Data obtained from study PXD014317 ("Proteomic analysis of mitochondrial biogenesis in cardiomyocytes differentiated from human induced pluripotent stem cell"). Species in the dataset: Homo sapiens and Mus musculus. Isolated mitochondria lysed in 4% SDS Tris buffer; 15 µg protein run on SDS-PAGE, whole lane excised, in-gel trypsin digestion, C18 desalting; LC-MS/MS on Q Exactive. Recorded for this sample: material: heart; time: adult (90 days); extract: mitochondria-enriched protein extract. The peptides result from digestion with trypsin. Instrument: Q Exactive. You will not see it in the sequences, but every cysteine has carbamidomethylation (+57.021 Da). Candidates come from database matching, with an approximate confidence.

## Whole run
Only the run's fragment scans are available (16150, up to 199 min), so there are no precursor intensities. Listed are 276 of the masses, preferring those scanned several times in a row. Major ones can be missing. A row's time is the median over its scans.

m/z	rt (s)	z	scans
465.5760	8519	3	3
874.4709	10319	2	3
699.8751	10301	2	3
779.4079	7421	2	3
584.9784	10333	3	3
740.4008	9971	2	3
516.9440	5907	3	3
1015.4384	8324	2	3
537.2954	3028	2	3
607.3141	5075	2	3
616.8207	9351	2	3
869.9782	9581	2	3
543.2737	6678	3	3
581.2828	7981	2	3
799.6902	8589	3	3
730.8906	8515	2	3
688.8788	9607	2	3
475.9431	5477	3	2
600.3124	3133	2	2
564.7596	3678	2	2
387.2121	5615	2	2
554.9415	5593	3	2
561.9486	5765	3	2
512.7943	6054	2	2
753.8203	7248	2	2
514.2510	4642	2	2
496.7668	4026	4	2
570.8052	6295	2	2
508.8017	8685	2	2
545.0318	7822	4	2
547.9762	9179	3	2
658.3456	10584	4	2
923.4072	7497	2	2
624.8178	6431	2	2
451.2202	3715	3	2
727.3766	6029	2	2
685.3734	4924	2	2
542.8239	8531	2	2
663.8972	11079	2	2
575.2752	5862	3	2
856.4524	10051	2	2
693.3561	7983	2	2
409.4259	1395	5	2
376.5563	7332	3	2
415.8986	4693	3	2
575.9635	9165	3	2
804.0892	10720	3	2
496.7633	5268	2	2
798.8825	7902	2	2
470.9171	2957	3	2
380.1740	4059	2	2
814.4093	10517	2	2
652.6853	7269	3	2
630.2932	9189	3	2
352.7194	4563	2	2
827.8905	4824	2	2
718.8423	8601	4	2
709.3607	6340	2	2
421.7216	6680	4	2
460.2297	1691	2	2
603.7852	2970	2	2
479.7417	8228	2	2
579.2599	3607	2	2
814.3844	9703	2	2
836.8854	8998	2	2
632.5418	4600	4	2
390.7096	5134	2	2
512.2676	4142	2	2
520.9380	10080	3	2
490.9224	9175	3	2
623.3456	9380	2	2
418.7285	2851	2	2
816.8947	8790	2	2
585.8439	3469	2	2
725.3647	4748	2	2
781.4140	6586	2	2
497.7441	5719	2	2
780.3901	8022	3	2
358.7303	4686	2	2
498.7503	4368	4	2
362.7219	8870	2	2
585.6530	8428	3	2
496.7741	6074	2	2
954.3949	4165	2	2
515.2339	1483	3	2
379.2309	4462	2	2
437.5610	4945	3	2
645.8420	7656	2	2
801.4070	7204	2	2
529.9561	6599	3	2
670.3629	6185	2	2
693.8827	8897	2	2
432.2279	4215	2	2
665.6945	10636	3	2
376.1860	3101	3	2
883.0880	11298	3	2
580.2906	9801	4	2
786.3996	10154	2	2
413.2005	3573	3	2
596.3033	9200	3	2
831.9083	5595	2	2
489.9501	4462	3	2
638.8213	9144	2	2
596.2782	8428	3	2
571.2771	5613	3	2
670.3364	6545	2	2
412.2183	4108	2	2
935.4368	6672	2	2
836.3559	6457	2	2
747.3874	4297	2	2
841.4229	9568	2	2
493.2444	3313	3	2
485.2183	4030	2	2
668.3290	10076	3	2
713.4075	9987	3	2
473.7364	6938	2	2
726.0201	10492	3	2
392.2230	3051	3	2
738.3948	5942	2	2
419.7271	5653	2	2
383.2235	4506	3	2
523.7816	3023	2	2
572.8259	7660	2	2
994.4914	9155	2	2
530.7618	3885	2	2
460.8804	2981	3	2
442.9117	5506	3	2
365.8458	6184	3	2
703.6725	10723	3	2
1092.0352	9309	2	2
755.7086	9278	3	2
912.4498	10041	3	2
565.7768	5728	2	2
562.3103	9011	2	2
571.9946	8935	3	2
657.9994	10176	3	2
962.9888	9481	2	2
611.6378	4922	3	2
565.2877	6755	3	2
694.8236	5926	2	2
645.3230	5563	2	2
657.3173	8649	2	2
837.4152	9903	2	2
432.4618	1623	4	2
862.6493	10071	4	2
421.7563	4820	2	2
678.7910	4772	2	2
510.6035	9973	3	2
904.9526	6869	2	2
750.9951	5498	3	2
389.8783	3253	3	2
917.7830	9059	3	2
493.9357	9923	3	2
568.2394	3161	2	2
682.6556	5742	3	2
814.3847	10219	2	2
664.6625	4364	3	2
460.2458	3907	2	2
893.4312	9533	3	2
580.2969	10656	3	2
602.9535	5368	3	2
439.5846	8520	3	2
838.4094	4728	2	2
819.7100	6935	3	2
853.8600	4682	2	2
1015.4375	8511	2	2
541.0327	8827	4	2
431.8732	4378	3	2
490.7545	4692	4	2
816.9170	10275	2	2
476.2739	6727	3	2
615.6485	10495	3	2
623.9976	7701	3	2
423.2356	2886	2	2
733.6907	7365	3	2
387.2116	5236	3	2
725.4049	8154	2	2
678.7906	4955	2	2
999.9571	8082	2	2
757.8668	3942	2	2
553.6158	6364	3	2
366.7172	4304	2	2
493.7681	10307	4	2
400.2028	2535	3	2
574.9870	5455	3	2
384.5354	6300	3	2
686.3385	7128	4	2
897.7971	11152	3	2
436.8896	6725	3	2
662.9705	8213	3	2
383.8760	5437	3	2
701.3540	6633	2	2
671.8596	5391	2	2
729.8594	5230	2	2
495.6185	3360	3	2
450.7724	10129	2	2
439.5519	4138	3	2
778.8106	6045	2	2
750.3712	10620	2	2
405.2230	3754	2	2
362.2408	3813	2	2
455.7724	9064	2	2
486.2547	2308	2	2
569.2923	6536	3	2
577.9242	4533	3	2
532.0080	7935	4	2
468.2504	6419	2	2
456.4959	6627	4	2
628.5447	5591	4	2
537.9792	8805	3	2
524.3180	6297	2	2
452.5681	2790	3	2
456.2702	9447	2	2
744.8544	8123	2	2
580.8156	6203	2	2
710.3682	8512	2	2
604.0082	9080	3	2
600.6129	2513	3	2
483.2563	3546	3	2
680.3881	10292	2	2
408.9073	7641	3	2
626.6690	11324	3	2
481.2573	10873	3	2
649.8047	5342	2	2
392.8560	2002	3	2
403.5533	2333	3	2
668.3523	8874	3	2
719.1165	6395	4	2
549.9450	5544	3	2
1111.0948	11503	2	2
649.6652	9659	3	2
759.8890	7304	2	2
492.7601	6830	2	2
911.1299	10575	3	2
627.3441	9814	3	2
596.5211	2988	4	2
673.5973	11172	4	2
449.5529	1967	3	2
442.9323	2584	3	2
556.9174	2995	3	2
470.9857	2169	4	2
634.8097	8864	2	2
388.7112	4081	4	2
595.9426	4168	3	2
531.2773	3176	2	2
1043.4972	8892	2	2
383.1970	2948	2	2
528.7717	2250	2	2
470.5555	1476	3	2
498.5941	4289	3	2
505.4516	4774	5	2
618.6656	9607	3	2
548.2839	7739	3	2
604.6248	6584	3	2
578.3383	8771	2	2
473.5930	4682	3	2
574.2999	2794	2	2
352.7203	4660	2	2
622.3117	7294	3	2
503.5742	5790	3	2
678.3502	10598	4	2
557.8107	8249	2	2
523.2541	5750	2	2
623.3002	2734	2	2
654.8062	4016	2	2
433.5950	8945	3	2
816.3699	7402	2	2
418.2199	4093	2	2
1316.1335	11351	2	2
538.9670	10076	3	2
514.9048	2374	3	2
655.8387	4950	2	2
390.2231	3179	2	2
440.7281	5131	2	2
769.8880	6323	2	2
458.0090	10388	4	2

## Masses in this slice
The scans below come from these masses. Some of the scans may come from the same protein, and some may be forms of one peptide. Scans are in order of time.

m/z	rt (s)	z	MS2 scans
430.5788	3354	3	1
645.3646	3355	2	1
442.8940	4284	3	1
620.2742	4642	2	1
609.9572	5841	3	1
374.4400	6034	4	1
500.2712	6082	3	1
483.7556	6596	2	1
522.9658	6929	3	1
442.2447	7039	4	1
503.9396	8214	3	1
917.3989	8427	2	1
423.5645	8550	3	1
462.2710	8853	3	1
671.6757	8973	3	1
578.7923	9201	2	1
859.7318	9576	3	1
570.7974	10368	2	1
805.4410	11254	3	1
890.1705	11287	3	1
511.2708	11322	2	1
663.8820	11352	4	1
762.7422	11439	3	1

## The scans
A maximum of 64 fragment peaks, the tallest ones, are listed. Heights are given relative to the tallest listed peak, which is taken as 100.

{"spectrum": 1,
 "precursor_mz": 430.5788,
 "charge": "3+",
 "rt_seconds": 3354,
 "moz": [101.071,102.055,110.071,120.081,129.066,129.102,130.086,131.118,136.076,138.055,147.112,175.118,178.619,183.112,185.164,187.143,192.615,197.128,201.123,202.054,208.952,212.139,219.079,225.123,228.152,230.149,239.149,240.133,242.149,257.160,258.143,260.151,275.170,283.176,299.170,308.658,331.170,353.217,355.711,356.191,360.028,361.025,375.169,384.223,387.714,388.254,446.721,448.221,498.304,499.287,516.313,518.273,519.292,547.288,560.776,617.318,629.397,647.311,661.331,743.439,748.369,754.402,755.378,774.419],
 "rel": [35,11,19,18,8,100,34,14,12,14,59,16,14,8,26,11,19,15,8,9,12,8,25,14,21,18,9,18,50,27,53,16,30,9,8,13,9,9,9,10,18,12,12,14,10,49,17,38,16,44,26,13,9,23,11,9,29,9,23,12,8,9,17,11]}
Match: TKAM[+15.9949]VNLQIQK (secure)
Protein: CDGSH iron-sulfur domain-containing protein 1 (Cisd1, Q91WS0)
Peak identities: 101.071 Q immonium; 129.102 y1-H2O; 130.086 y1-NH3; 147.112 y1; 212.139 b2-H2O; 230.149 b2; 257.160 y2-H2O; 258.143 y2-NH3; 275.170 y2; 283.176 b3-H2O; 331.170 b6++; 356.191 int(NLQ); 384.223 b4-CH4SO; 387.714 b7++; 388.254 y3; 448.221 b4; 498.304 y4-H2O; 499.287 y4-NH3; 516.313 y4; 519.292 a5; 547.288 b5; 629.397 y5; 661.331 b6; 743.439 y6; 774.419 b7

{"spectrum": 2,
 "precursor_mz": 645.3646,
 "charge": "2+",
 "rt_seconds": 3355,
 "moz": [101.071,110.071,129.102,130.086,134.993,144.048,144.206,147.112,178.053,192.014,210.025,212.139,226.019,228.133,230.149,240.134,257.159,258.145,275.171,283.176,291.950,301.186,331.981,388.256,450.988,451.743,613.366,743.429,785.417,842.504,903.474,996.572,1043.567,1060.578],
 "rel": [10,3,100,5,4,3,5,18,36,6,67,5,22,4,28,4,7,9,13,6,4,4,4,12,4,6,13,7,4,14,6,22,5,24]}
The same neutral mass as scan 1, at another charge and at about the same time. Shared peaks include scan 1's b2, y1, y2, y3 and y6.
Match: TKAM[+15.9949]VNLQIQK (secure)
Protein: CDGSH iron-sulfur domain-containing protein 1 (Cisd1, Q91WS0)
Peak identities: 101.071 Q immonium; 129.102 y1-H2O; 130.086 y1-NH3; 147.112 y1; 212.139 b2-H2O; 230.149 b2; 257.159 y2-H2O; 258.145 y2-NH3; 275.171 y2; 283.176 b3-H2O; 301.186 b3; 388.256 y3; 451.743 b8++; 613.366 prec-CH4SO++; 743.429 y6; 842.504 y7; 1060.578 y9

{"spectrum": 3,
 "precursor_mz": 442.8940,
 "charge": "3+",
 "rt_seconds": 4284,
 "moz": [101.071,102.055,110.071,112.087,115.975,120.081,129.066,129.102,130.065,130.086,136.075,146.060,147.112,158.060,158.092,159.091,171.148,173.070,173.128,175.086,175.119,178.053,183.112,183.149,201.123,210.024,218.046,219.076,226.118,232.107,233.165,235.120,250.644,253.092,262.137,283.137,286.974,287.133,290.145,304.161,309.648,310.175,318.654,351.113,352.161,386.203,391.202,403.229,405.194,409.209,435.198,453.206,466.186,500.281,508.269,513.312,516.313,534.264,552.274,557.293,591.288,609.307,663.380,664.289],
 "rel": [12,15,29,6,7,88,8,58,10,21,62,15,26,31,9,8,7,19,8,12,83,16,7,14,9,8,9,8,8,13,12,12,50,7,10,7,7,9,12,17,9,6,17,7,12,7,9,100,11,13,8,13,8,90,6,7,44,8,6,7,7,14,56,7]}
Match: TDKM[+15.9949]TAFIVER (secure)
Protein: Complex I assembly factor ACAD9, mitochondrial (Acad9, Q8JZN5)
Peak identities: 102.055 E immonium; 112.087 R-NH3 immonium; 120.081 F immonium; 158.092 y1-NH3; 175.119 y1; 287.133 y2-NH3; 304.161 y2; 386.203 y3-NH3; 403.229 y3; 409.209 y10+++; 516.313 y4; 663.380 y5; 664.289 b6

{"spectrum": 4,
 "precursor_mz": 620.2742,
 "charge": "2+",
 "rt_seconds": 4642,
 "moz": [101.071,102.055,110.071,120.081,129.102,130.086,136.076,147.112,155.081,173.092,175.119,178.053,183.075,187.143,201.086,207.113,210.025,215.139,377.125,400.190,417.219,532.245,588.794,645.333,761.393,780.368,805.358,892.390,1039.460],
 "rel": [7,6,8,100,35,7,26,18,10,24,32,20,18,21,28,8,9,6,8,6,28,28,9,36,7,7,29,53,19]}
Match: EAFSCIDQNR (secure)
Protein: Myosin regulatory light chain 2, atrial isoform (Myl7, Q9QVP4)
Peak identities: 101.071 Q immonium; 102.055 a1; 120.081 F immonium; 173.092 a2; 175.119 y1; 183.075 b2-H2O; 201.086 b2; 400.190 y3-NH3; 417.219 y3; 532.245 y4; 645.333 y5; 805.358 y6; 892.390 y7; 1039.460 y8

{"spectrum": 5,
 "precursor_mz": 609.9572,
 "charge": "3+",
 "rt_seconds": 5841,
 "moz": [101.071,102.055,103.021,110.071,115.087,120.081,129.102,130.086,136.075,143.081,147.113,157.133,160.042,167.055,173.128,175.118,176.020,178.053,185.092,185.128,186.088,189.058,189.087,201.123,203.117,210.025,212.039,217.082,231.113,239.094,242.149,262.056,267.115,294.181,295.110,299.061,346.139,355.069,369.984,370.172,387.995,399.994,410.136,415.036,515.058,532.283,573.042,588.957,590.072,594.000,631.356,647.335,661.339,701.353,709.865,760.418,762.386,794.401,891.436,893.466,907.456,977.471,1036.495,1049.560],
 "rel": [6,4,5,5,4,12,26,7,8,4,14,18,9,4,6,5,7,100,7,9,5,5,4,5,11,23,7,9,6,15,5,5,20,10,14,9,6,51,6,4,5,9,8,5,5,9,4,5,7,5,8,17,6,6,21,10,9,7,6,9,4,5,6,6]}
Match: M[+15.9949]FDPSGQGVVNKEEFK (secure)
Protein: Myosin regulatory light chain 2, atrial isoform (Myl7, Q9QVP4)
Peak identities: 101.071 Q immonium; 102.055 E immonium; 120.081 F immonium; 129.102 y1-H2O; 130.086 y1-NH3; 147.113 y1; 231.113 b2-CH4SO; 267.115 a2; 294.181 y2; 295.110 b2; 346.139 b3-CH4SO; 370.172 int(PSGQ); 410.136 b3; 661.339 y12++; 701.353 y13-NH3++; 709.865 y13++; 794.401 y6; 893.466 y7; 1049.560 y9

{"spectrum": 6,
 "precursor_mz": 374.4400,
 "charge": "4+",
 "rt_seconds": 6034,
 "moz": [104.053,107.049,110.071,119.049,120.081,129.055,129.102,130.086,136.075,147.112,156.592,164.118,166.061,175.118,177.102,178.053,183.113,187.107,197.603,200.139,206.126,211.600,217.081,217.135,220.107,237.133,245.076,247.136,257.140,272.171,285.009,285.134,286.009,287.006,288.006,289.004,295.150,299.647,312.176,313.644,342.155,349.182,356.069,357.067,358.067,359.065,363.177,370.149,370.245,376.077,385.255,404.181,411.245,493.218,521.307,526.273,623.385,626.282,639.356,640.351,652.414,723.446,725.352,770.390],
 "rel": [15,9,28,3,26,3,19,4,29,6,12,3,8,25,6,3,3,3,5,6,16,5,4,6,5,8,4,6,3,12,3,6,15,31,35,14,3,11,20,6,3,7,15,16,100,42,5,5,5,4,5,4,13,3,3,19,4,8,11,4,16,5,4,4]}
Match: VHFHGFMLDVHR (secure)
Protein: AFG1-like ATPase (Afg1l, Q3V384)
Peak identities: 104.053 M immonium; 110.071 H immonium; 120.081 F immonium; 156.592 y2++; 175.118 y1; 206.126 y3++; 237.133 b2; 295.150 y2-NH3; 312.176 y2; 342.155 int(FHG); 363.177 b6++; 411.245 y3; 526.273 y4; 639.356 y5; 725.352 b6; 770.390 y6

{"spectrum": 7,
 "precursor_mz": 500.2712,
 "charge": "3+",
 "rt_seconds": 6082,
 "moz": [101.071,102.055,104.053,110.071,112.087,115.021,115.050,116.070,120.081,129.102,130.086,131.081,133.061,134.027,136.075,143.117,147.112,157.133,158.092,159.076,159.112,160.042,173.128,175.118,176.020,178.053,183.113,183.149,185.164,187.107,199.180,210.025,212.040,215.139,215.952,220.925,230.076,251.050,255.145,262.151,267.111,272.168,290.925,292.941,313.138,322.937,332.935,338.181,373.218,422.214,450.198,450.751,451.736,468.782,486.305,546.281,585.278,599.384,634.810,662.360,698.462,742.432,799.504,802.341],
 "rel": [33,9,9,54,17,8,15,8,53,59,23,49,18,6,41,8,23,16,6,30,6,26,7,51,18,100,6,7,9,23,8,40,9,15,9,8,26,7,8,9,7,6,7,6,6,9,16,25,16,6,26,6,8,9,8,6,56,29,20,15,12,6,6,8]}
Match: SAQFEHTVLITPR (secure)
Protein: Methionine aminopeptidase 1D, mitochondrial (Metap1d, Q9CPW9)
Peak identities: 101.071 Q immonium; 102.055 E immonium; 110.071 H immonium; 112.087 R-NH3 immonium; 120.081 F immonium; 131.081 a2; 158.092 y1-NH3; 159.076 b2; 175.118 y1; 255.145 y2-NH3; 272.168 y2; 338.181 int(HTV); 373.218 y3; 468.782 y8++; 486.305 y4; 599.384 y5; 662.360 y11-NH3++; 698.462 y6; 799.504 y7

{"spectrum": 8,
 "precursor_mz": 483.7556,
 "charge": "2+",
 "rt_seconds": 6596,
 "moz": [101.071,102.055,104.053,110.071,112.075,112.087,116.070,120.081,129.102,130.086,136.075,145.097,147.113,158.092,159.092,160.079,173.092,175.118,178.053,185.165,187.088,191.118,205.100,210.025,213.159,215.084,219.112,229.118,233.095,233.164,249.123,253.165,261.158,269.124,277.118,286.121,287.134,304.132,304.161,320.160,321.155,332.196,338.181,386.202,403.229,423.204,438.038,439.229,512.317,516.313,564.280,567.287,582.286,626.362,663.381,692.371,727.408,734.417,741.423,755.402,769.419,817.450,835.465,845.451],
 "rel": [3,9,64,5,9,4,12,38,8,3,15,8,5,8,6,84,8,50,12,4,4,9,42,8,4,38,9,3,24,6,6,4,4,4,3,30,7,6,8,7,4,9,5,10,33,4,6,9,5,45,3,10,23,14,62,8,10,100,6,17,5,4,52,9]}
Against scan 3, the neutral mass is about 360.16 Da lighter. Recurring here: that scan's y1, y2, y3, y4 and y5. Moved by the same mass: scan 3's b6 to 304.132 (b3 here).
Match: MTAFIVER (secure)
Protein: Complex I assembly factor ACAD9, mitochondrial (Acad9, Q8JZN5)
Peak identities: 102.055 E immonium; 104.053 M immonium; 112.087 R-NH3 immonium; 120.081 F immonium; 145.097 int(TA-CO); 158.092 y1-NH3; 173.092 int(TA); 175.118 y1; 185.165 int(IV-CO); 191.118 int(AF-CO); 205.100 a2; 213.159 int(IV); 215.084 b2-H2O; 219.112 int(AF); 229.118 int(VE); 233.095 b2; 233.164 int(FI-CO); 261.158 int(FI); 286.121 b3-H2O; 287.134 y2-NH3; 304.132 b3; 304.161 y2; 320.160 int(TAF); 332.196 y5++; 386.202 y3-NH3; 403.229 y3; 516.313 y4; 564.280 b5; 663.381 y5; 734.417 y6; 817.450 y7-H2O; 835.465 y7

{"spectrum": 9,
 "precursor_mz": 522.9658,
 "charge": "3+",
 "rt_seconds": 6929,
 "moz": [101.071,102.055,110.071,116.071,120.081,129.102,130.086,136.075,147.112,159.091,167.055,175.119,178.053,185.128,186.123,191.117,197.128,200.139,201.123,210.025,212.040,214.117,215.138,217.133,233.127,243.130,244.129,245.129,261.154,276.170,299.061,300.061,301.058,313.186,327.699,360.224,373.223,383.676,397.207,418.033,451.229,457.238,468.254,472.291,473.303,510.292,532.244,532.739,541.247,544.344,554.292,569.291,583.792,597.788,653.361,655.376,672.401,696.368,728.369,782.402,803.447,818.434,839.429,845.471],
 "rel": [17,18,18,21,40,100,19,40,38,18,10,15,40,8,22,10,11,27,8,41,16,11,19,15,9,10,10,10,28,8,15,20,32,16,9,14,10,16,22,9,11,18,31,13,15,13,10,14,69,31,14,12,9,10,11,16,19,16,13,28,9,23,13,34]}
Match: NVKDPVEIQALVNK (secure)
Protein: LYR motif-containing protein 4 (Lyrm4, Q8K215)
Peak identities: 101.071 Q immonium; 102.055 E immonium; 129.102 y1-H2O; 130.086 y1-NH3; 147.112 y1; 186.123 a2; 214.117 b2; 244.129 y2-NH3; 261.154 y2; 313.186 int(IQA); 360.224 y3; 457.238 b4; 473.303 y4; 544.344 y5; 554.292 b5; 653.361 b6; 655.376 y6-NH3; 672.401 y6; 782.402 b7

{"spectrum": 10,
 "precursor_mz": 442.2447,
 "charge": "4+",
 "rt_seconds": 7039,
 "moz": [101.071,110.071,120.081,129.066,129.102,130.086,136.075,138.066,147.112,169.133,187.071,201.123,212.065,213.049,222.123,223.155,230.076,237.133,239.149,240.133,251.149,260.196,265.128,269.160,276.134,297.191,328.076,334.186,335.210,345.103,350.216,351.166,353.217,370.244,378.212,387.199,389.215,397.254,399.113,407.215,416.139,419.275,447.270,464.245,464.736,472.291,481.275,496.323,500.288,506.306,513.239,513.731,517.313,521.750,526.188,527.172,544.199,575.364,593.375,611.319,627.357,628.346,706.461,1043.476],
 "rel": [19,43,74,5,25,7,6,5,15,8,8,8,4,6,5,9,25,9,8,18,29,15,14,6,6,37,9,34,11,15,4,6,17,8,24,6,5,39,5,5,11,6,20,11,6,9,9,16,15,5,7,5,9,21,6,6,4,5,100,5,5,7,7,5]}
Match: QKLFQADNDLPVHLK (secure)
Protein: Cytochrome c oxidase subunit 7A1, mitochondrial (Cox7a1, P56392)
Peak identities: 101.071 a1; 110.071 H immonium; 120.081 b2-H2O++; 129.102 y1-H2O; 130.086 y1-NH3; 147.112 y1; 187.071 int(AD); 223.155 int(HL-CO); 230.076 int(DN); 237.133 int(VH); 239.149 b2-H2O; 240.133 b2-NH3; 251.149 int(HL); 260.196 y2; 276.134 int(FQ); 297.191 y5++; 334.186 int(PVH); 345.103 int(DND); 350.216 int(VHL); 353.217 b3-NH3; 370.244 b3; 389.215 int(LFQ); 397.254 y3; 407.215 b7-H2O++; 416.139 int(ADND); 447.270 int(LPVH); 496.323 y4; 500.288 b4-NH3; 517.313 b4; 521.750 b9-H2O++; 593.375 y5; 627.357 b5-H2O; 628.346 b5-NH3; 706.461 y6; 1043.476 b9-NH3

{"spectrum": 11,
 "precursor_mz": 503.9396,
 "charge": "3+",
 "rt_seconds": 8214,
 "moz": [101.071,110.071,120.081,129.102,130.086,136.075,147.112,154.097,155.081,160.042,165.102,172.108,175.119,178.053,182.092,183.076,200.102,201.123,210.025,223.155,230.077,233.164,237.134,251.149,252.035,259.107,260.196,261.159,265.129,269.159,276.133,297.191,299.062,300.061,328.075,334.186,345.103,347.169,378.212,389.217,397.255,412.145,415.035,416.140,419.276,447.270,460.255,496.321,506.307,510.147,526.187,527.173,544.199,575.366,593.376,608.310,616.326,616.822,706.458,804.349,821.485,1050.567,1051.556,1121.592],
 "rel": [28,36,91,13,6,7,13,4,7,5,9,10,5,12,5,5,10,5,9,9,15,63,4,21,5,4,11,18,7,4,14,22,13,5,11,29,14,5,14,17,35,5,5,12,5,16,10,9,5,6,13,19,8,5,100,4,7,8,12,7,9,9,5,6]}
Against scan 10, the neutral mass is about 256.15 Da lighter. Shared peaks include that scan's y1, y2, y3, y4, y5, y5++ and y6. Shifted by that mass: that scan's b4 to 261.159 (b2 here).
Match: LFQADNDLPVHLK (secure)
Protein: Cytochrome c oxidase subunit 7A1, mitochondrial (Cox7a1, P56392)
Peak identities: 101.071 Q immonium; 110.071 H immonium; 120.081 F immonium; 129.102 y1-H2O; 130.086 y1-NH3; 147.112 y1; 172.108 int(QA-CO); 200.102 int(QA); 223.155 int(HL-CO); 230.077 int(DN); 233.164 a2; 237.134 int(VH); 251.149 int(HL); 260.196 y2; 261.159 b2; 276.133 int(FQ); 297.191 y5++; 334.186 int(PVH); 345.103 int(DND); 347.169 int(FQA); 389.217 b3; 397.255 y3; 416.140 int(ADND); 447.270 int(LPVH); 460.255 b4; 496.321 y4; 593.376 y5; 616.326 y11-H2O++; 616.822 y11-H2O++ M+1; 706.458 y6; 804.349 b7; 821.485 y7; 1121.592 y10

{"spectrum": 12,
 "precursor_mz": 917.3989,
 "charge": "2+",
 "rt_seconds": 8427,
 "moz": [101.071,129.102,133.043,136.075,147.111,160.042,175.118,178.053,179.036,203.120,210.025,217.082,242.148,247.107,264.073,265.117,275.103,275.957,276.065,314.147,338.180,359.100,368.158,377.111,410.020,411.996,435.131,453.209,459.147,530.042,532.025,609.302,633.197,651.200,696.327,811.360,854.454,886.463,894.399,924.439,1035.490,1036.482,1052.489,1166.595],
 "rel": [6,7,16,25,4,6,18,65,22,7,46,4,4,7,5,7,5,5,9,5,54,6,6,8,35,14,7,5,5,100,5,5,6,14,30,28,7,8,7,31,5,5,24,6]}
Match: EYCDTLQLDSGVDYR (secure)
Protein: AFG1-like ATPase (Afg1l, Q3V384)
Peak identities: 101.071 Q immonium; 133.043 C(cam) immonium; 136.075 Y immonium; 175.118 y1; 265.117 a2; 275.103 b2-H2O; 338.180 y2; 359.100 int(CDT-H2O); 377.111 int(CDT); 435.131 b3-H2O; 453.209 y3; 609.302 y5; 651.200 b5-H2O; 696.327 y6; 811.360 y7; 924.439 y8; 1052.489 y9

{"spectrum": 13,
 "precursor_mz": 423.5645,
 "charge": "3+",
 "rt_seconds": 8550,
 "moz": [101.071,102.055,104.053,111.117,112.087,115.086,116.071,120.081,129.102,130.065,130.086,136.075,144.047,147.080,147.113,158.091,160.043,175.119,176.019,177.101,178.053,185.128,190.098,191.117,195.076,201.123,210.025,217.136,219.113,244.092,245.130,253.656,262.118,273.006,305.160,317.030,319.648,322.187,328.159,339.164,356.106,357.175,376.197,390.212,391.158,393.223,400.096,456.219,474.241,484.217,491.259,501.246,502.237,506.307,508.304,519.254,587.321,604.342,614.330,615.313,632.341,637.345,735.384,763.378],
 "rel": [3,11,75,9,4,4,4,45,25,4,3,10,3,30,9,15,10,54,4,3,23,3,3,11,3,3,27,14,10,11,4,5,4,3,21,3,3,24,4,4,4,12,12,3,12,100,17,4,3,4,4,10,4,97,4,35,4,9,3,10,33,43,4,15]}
Match: KFNELMIAFR (secure)
Protein: NADPH-dependent 3-demethoxyubiquinone 3-hydroxylase, mitochondrial (Coq7, P97478)
Peak identities: 102.055 E immonium; 104.053 M immonium; 112.087 R-NH3 immonium; 120.081 F immonium; 158.091 y1-NH3; 175.119 y1; 185.128 int(IA); 191.117 int(AF-CO); 217.136 int(LM-CO); 219.113 int(AF); 244.092 int(NE); 245.130 int(LM); 253.656 y4++; 262.118 int(FN); 305.160 y2-NH3; 322.187 y2; 339.164 int(NEL-H2O); 357.175 int(NEL); 376.197 y3-NH3; 390.212 b3; 391.158 int(FNE); 393.223 y3; 491.259 a4; 501.246 b4-H2O; 506.307 y4; 519.254 b4; 604.342 a5; 614.330 b5-H2O; 615.313 b5-NH3; 632.341 b5; 637.345 y5; 735.384 a6; 763.378 b6

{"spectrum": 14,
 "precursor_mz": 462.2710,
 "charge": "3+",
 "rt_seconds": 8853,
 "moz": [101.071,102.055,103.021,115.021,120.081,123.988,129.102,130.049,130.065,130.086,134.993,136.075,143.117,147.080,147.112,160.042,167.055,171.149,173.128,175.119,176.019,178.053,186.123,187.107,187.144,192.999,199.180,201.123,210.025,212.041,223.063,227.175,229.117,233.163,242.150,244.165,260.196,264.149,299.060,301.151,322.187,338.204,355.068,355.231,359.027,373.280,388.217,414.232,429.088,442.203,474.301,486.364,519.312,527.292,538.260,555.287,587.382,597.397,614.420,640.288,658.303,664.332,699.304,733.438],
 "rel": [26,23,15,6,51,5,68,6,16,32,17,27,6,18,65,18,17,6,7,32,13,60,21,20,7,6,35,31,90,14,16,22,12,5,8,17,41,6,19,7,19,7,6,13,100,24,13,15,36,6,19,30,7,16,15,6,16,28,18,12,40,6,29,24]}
Match: KCKEPQQIILK (secure)
Protein: Regulator of G-protein signaling 18 (Rgs18, Q99PG4)
Peak identities: 101.071 Q immonium; 102.055 E immonium; 129.102 y1-H2O; 130.086 y1-NH3; 147.112 y1; 187.144 y3++; 260.196 y2; 373.280 y3; 486.364 y4; 597.397 y5-NH3; 614.420 y5
Looks chimeric with: QAQNIVTLATSIK (3+, m/z 462.94): 442.203 b4; 519.312 y5; 555.287 b5; 733.438 y7

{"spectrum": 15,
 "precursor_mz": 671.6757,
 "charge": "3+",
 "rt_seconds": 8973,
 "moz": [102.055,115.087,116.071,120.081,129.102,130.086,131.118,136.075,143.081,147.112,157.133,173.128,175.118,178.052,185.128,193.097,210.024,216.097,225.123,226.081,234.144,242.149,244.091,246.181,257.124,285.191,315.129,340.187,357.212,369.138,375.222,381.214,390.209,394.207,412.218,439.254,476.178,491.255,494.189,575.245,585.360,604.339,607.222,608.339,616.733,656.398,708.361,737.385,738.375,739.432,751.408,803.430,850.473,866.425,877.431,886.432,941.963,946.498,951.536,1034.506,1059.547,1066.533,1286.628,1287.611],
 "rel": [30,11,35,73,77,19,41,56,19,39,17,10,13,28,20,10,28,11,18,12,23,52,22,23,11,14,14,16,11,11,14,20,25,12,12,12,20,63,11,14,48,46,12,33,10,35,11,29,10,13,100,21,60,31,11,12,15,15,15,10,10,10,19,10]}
Match: LQEDLKGYSIEEGGLFSK (secure)
Protein: AFG1-like ATPase (Afg1l, Q3V384)
Peak identities: 102.055 E immonium; 120.081 F immonium; 129.102 y1-H2O; 130.086 y1-NH3; 136.075 Y immonium; 147.112 y1; 225.123 b2-NH3; 226.081 int(EGG-H2O); 234.144 y2; 242.149 b2; 244.091 int(EGG); 357.212 int(DLK); 381.214 y3; 608.339 y6; 737.385 y7; 866.425 y8; 877.431 y16-H2O++; 886.432 y16++; 941.963 y17-NH3++; 1034.506 b9; 1066.533 y10; 1286.628 y12

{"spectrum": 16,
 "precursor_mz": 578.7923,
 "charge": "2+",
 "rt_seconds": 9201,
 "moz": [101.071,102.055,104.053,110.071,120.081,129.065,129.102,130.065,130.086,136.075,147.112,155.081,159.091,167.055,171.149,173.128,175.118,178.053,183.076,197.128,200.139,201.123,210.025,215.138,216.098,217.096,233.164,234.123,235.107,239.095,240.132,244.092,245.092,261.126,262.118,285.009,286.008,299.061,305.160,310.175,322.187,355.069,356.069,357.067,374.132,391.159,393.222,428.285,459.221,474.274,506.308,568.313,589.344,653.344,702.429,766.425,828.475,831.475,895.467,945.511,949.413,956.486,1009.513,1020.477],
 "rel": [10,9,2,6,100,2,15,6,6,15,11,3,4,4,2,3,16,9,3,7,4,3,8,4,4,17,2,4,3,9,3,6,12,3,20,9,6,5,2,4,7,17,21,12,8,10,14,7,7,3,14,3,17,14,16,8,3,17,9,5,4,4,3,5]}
Against scan 13, the neutral mass is about 112.10 Da lighter. Shared peaks include scan 13's y1, y2, y3 and y4.
Match: FNELM[+15.9949]IAFR (secure)
Protein: NADPH-dependent 3-demethoxyubiquinone 3-hydroxylase, mitochondrial (Coq7, P97478)
Peak identities: 102.055 E immonium; 104.053 M immonium; 120.081 F immonium; 175.118 y1; 216.098 int(NE-CO); 234.123 a2; 244.092 int(NE); 245.092 b2-NH3; 261.126 int(LM[+15.9949]); 262.118 b2; 305.160 y2-NH3; 322.187 y2; 374.132 b3-NH3; 391.159 b3; 393.222 y3; 506.308 y4; 589.344 y5-CH4SO; 653.344 y5; 702.429 y6-CH4SO; 766.425 y6; 831.475 y7-CH4SO; 895.467 y7; 945.511 y8-CH4SO; 1009.513 y8

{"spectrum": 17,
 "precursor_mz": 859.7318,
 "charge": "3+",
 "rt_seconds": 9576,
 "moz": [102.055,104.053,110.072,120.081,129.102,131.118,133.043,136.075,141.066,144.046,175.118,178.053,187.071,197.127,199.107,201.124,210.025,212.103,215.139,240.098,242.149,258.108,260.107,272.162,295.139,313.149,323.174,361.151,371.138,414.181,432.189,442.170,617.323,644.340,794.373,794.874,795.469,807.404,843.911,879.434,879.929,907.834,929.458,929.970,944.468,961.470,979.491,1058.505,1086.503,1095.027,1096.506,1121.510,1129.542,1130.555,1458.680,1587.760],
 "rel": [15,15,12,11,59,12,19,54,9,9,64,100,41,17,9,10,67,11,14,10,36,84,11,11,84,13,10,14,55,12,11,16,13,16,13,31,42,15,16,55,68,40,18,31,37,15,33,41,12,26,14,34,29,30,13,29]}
Match: EGAMACTVAVEESIANHYNNQIR (secure)
Protein: NADPH-dependent 3-demethoxyubiquinone 3-hydroxylase, mitochondrial (Coq7, P97478)
Peak identities: 102.055 a1; 104.053 M immonium; 110.072 H immonium; 133.043 C(cam) immonium; 136.075 Y immonium; 175.118 y1; 187.071 b2; 201.124 int(TV); 240.098 b3-H2O; 242.149 int(QI); 258.108 b3; 260.107 int(GAM); 272.162 int(TVA); 361.151 int(CTV); 371.138 b4-H2O; 432.189 int(ACTV); 442.170 b5-H2O; 644.340 y5; 794.373 y13++; 807.404 y6; 843.911 y14++; 879.434 y15++; 879.929 y15++ M+1; 944.468 y7; 979.491 y17++; 1058.505 y8; 1086.503 y19-NH3++; 1095.027 y19++; 1129.542 y9; 1130.555 y9 M+1; 1458.680 y12; 1587.760 y13

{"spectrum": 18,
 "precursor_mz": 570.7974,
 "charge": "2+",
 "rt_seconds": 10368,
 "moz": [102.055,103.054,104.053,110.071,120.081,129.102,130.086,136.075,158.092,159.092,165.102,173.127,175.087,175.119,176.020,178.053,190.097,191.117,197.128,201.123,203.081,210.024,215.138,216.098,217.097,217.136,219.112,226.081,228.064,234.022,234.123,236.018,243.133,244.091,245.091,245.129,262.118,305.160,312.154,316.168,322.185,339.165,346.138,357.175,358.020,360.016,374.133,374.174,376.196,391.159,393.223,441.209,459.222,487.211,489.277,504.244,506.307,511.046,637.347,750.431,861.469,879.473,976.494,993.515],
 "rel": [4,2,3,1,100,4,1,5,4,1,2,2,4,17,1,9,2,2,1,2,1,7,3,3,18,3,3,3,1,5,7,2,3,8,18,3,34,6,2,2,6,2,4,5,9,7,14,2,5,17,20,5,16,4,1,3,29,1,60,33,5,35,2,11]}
Compared with scan 16, the neutral mass is about 15.99 Da lighter. The peaks in common include that scan's b2, b3, y1, y2, y3 and y4. Moved by the same mass: that scan's y5 to 637.347, y6 to 750.431, y7 to 879.473, y8 to 993.515.
Match: FNELMIAFR (secure)
Protein: NADPH-dependent 3-demethoxyubiquinone 3-hydroxylase, mitochondrial (Coq7, P97478)
Peak identities: 102.055 E immonium; 104.053 M immonium; 120.081 F immonium; 158.092 y1-NH3; 175.119 y1; 191.117 int(AF-CO); 215.138 int(EL-CO); 216.098 int(NE-CO); 217.136 int(LM-CO); 219.112 int(AF); 226.081 int(NE-H2O); 234.123 a2; 243.133 int(EL); 244.091 int(NE); 245.091 b2-NH3; 245.129 int(LM); 262.118 b2; 305.160 y2-NH3; 316.168 int(MIA); 322.185 y2; 339.165 int(NEL-H2O); 357.175 int(NEL); 374.133 b3-NH3; 374.174 int(ELM); 376.196 y3-NH3; 391.159 b3; 393.223 y3; 489.277 y4-NH3; 504.244 b4; 506.307 y4; 637.347 y5; 750.431 y6; 861.469 y7-H2O; 879.473 y7; 976.494 y8-NH3; 993.515 y8

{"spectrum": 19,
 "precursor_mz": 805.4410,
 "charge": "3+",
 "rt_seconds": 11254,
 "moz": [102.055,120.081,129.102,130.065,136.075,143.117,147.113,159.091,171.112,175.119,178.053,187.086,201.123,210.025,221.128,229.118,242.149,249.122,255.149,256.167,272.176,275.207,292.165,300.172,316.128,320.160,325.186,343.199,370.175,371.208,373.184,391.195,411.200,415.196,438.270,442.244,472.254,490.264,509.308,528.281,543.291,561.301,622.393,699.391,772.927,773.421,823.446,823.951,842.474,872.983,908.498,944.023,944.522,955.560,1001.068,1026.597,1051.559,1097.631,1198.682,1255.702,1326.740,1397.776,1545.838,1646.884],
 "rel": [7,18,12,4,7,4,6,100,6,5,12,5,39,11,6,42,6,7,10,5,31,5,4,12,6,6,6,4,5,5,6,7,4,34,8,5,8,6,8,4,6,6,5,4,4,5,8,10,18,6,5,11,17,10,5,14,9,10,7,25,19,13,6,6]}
Match: VEWIAAVTFAAGTAALGYLAYKK (secure)
Protein: CDGSH iron-sulfur domain-containing protein 1 (Cisd1, Q91WS0)
Peak identities: 102.055 E immonium; 120.081 F immonium; 129.102 y1-H2O; 136.075 Y immonium; 143.117 int(AV-CO); 147.113 y1; 159.091 W immonium; 171.112 int(AV); 201.123 a2; 221.128 int(TF-CO); 229.118 b2; 242.149 int(AAV); 249.122 int(TF); 256.167 int(IAA); 272.176 int(WI-CO); 275.207 y2; 292.165 int(YK); 300.172 int(WI); 316.128 int(EW); 320.160 int(TFA); 343.199 int(AAVT); 371.208 int(WIA); 391.195 int(TFAA); 415.196 b3; 438.270 y3; 442.244 int(WIAA); 509.308 y4; 528.281 b4; 622.393 y5; 699.391 y14++; 772.927 y15++; 823.446 y16++; 823.951 y16++ M+1; 842.474 y7; 872.983 y17++; 908.498 y18++; 944.023 y19++; 944.522 y19++ M+1; 955.560 y8; 1026.597 y9; 1097.631 y10; 1198.682 y11; 1255.702 y12; 1326.740 y13; 1397.776 y14

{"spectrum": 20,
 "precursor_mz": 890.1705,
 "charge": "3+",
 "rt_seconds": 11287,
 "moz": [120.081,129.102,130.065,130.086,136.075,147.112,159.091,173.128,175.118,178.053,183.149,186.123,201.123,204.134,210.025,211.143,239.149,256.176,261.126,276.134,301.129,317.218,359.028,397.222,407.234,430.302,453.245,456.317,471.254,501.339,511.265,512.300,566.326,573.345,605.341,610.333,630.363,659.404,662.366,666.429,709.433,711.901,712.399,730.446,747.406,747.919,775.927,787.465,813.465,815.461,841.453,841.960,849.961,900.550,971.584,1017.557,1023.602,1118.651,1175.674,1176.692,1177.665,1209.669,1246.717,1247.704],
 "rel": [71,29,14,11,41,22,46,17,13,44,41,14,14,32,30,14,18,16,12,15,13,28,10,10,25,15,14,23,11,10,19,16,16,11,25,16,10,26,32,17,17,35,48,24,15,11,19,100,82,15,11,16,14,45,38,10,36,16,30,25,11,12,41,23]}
Match: VRPTVLM[+15.9949]PLWNVAGFALGAGTALLGK (secure)
Protein: NADPH-dependent 3-demethoxyubiquinone 3-hydroxylase, mitochondrial (Coq7, P97478)
Peak identities: 120.081 b2-NH3++; 129.102 y1-H2O; 130.086 y1-NH3; 147.112 y1; 159.091 W immonium; 173.128 int(TV-CO); 183.149 int(PL-CO); 186.123 y2-H2O; 201.123 int(TV); 204.134 y2; 211.143 int(PL); 239.149 b2-NH3; 256.176 b2; 261.126 int(LM[+15.9949]); 276.134 int(AGF); 301.129 int(WN); 317.218 y3; 397.222 int(PLW); 407.234 b7++; 430.302 y4; 501.339 y5; 511.265 int(PLWN); 512.300 b9++; 605.341 b10++; 610.333 int(PLWNV); 659.404 y7; 662.366 b11++; 666.429 b6; 711.901 b12++; 712.399 b12++ M+1; 730.446 y8; 747.406 b13++; 775.927 b14++; 787.465 y9; 813.465 b7; 900.550 y10; 971.584 y11; 1023.602 b9; 1118.651 y12; 1175.674 y13; 1209.669 b10; 1246.717 y14

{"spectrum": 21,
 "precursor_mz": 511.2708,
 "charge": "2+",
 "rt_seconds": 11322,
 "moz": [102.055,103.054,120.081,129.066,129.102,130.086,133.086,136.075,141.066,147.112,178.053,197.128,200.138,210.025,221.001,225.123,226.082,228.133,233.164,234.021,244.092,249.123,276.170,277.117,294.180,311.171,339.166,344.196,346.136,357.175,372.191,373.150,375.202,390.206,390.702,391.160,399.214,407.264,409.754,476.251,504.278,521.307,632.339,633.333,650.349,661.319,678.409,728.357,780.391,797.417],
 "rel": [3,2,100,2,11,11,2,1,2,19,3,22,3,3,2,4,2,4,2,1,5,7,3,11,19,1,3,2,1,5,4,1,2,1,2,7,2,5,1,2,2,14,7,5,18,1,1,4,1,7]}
Match: [-17.0265]-QLFENLFK (secure)
Protein: AFG1-like ATPase (Afg1l, Q3V384)
Peak identities: 102.055 E immonium; 120.081 F immonium; 129.102 y1-H2O; 130.086 y1-NH3; 147.112 y1; 197.128 a2; 200.138 int(NL-CO); 225.123 b2; 226.082 int(EN-H2O); 228.133 int(NL); 244.092 int(EN); 249.123 int(FE-CO); 276.170 y2-H2O; 277.117 int(FE); 294.180 y2; 339.166 int(ENL-H2O); 344.196 a3; 357.175 int(ENL); 372.191 b3; 373.150 int(FEN-H2O); 375.202 int(NLF); 390.206 y6-H2O++; 390.702 y6-NH3++; 391.160 int(FEN); 399.214 y6++; 407.264 y3; 504.278 y4-NH3; 521.307 y4; 632.339 y5-H2O; 650.349 y5; 728.357 b6; 780.391 y6-NH3; 797.417 y6

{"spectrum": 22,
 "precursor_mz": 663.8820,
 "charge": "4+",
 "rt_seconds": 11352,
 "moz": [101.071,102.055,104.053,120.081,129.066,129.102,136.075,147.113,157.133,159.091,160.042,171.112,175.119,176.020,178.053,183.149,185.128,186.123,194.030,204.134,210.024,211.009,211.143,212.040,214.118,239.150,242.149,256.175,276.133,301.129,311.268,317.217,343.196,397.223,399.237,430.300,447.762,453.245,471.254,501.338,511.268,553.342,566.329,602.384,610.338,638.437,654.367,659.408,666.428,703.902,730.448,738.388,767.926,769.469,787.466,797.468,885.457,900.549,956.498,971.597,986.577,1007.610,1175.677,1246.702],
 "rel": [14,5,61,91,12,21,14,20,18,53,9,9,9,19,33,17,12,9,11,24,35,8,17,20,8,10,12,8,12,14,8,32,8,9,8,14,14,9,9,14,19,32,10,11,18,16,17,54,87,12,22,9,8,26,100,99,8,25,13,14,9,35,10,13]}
Compared with scan 20, the neutral mass is about 15.99 Da lighter. Shared peaks include that scan's y4, y5, y7, y8, y9, y10, y13 and y14. Moved by the same mass, divided by the ion's charge: that scan's b7 to 797.468, b7++ to 399.237, b9 to 1007.610, b11++ to 654.367, b12++ to 703.902.
Match: VRPTVLMPLWNVAGFALGAGTALLGK (secure)
Protein: NADPH-dependent 3-demethoxyubiquinone 3-hydroxylase, mitochondrial (Coq7, P97478)
Peak identities: 101.071 int(AG-CO); 104.053 M immonium; 120.081 b2-NH3++; 129.066 int(AG); 129.102 y1-H2O; 147.113 y1; 157.133 int(AL-CO); 159.091 W immonium; 171.112 int(VA); 183.149 int(PL-CO); 185.128 int(AL); 186.123 y2-H2O; 204.134 y2; 211.143 int(PL); 214.118 int(NV); 239.150 b2-NH3; 242.149 int(ALG); 256.175 b2; 276.133 int(AGF); 301.129 int(WN); 317.217 y3; 343.196 int(GTAL); 397.223 int(PLW); 399.237 b7++; 430.300 y4; 447.762 b8++; 501.338 y5; 511.268 int(PLWN); 553.342 b5; 602.384 y6; 638.437 a6; 654.367 b11++; 659.408 y7; 666.428 b6; 703.902 b12++; 730.448 y8; 767.926 b14++; 769.469 a7; 787.466 y9; 797.468 b7; 900.549 y10; 1007.610 b9; 1175.677 y13; 1246.702 y14

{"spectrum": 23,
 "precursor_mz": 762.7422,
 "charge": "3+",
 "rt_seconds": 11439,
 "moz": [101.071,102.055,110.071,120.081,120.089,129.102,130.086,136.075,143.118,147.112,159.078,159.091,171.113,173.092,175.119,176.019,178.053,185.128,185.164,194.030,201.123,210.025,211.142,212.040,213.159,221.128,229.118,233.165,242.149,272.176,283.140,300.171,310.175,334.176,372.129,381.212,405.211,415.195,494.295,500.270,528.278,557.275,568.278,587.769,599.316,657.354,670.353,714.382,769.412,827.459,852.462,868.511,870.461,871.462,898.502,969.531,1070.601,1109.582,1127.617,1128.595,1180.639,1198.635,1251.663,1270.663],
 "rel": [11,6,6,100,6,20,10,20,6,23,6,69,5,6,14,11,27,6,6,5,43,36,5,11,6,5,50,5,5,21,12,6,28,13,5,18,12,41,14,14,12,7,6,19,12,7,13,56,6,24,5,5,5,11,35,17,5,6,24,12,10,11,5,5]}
Relative to scan 19, this peptide measures about 128.10 Da lighter. Shared peaks include that scan's b2, b3, b4 and y1. Moved by the same mass: scan 19's y3 to 310.175 (y2 here), y4 to 381.212 (y3 here), y5 to 494.295 (y4 here), y7 to 714.382 (y6 here), y8 to 827.459 (y7 here).
Match: VEWIAAVTFAAGTAALGYLAYK (secure)
Protein: CDGSH iron-sulfur domain-containing protein 1 (Cisd1, Q91WS0)
Peak identities: 102.055 E immonium; 120.081 F immonium; 129.102 y1-H2O; 130.086 y1-NH3; 136.075 Y immonium; 143.118 int(AV-CO); 147.112 y1; 159.091 W immonium; 171.113 int(AV); 173.092 int(TA); 185.128 int(IA); 201.123 a2; 229.118 b2; 242.149 int(AAV); 272.176 int(WI-CO); 300.171 int(WI); 310.175 y2; 334.176 int(LGY); 381.212 y3; 405.211 int(ALGY); 415.195 b3; 494.295 y4; 528.278 b4; 599.316 b5; 657.354 y5; 670.353 b6; 714.382 y6; 769.412 b7; 827.459 y7; 852.462 b8-H2O; 870.461 b8; 871.462 y18-NH3++; 898.502 y8; 969.531 y9; 1070.601 y10; 1109.582 y11-H2O; 1127.617 y11; 1180.639 y12-H2O; 1198.635 y12; 1251.663 y13-H2O

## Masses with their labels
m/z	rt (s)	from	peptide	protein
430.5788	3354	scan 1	TKAM[+15.9949]VNLQIQK	Cisd1
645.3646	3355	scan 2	TKAM[+15.9949]VNLQIQK	Cisd1
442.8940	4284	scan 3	TDKM[+15.9949]TAFIVER	Acad9
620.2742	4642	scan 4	EAFSCIDQNR	Myl7
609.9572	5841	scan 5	M[+15.9949]FDPSGQGVVNKEEFK	Myl7
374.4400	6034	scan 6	VHFHGFMLDVHR	Afg1l
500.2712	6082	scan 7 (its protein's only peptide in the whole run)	SAQFEHTVLITPR	Metap1d (rests on one peptide)
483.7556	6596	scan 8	MTAFIVER	Acad9
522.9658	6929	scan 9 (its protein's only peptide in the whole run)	NVKDPVEIQALVNK	Lyrm4 (rests on one peptide)
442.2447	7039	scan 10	QKLFQADNDLPVHLK	Cox7a1
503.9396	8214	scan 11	LFQADNDLPVHLK	Cox7a1
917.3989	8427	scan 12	EYCDTLQLDSGVDYR	Afg1l
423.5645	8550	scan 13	KFNELMIAFR	Coq7
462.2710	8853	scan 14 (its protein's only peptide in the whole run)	KCKEPQQIILK	Rgs18 (rests on one peptide)
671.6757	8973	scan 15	LQEDLKGYSIEEGGLFSK	Afg1l
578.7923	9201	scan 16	FNELM[+15.9949]IAFR	Coq7
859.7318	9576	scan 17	EGAMACTVAVEESIANHYNNQIR	Coq7
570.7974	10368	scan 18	FNELMIAFR	Coq7
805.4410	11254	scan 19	VEWIAAVTFAAGTAALGYLAYKK	Cisd1
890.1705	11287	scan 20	VRPTVLM[+15.9949]PLWNVAGFALGAGTALLGK	Coq7
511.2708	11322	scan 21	[-17.0265]-QLFENLFK	Afg1l
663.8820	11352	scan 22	VRPTVLMPLWNVAGFALGAGTALLGK	Coq7
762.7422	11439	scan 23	VEWIAAVTFAAGTAALGYLAYK	Cisd1

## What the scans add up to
- Scans 1, 2, 19 and 23: 3 peptides of CDGSH iron-sulfur domain-containing protein 1 (Cisd1, Q91WS0). These scans cover residues 11-33 and 41-51 of its 108 residues.
- Scans 3 and 8: 2 peptides of Complex I assembly factor ACAD9, mitochondrial (Acad9, Q8JZN5). These scans cover residues 243-253 of its 625 residues.
- Scans 4 and 5: 2 peptides of Myosin regulatory light chain 2, atrial isoform (Myl7, Q9QVP4). These scans cover residues 39-48 and 113-128 of its 175 residues.
- Scans 6, 12, 15 and 21: 4 peptides of AFG1-like ATPase (Afg1l, Q3V384). These scans cover residues 104-121, 161-172, 228-235 and 270-284 of its 480 residues.
- Scans 10 and 11: 2 peptides of Cytochrome c oxidase subunit 7A1, mitochondrial (Cox7a1, P56392). These scans cover residues 30-44 of its 80 residues.
- Scans 13, 16, 17, 18, 20 and 22: 4 peptides of NADPH-dependent 3-demethoxyubiquinone 3-hydroxylase, mitochondrial (Coq7, P97478). These scans cover residues 96-154 of its 217 residues.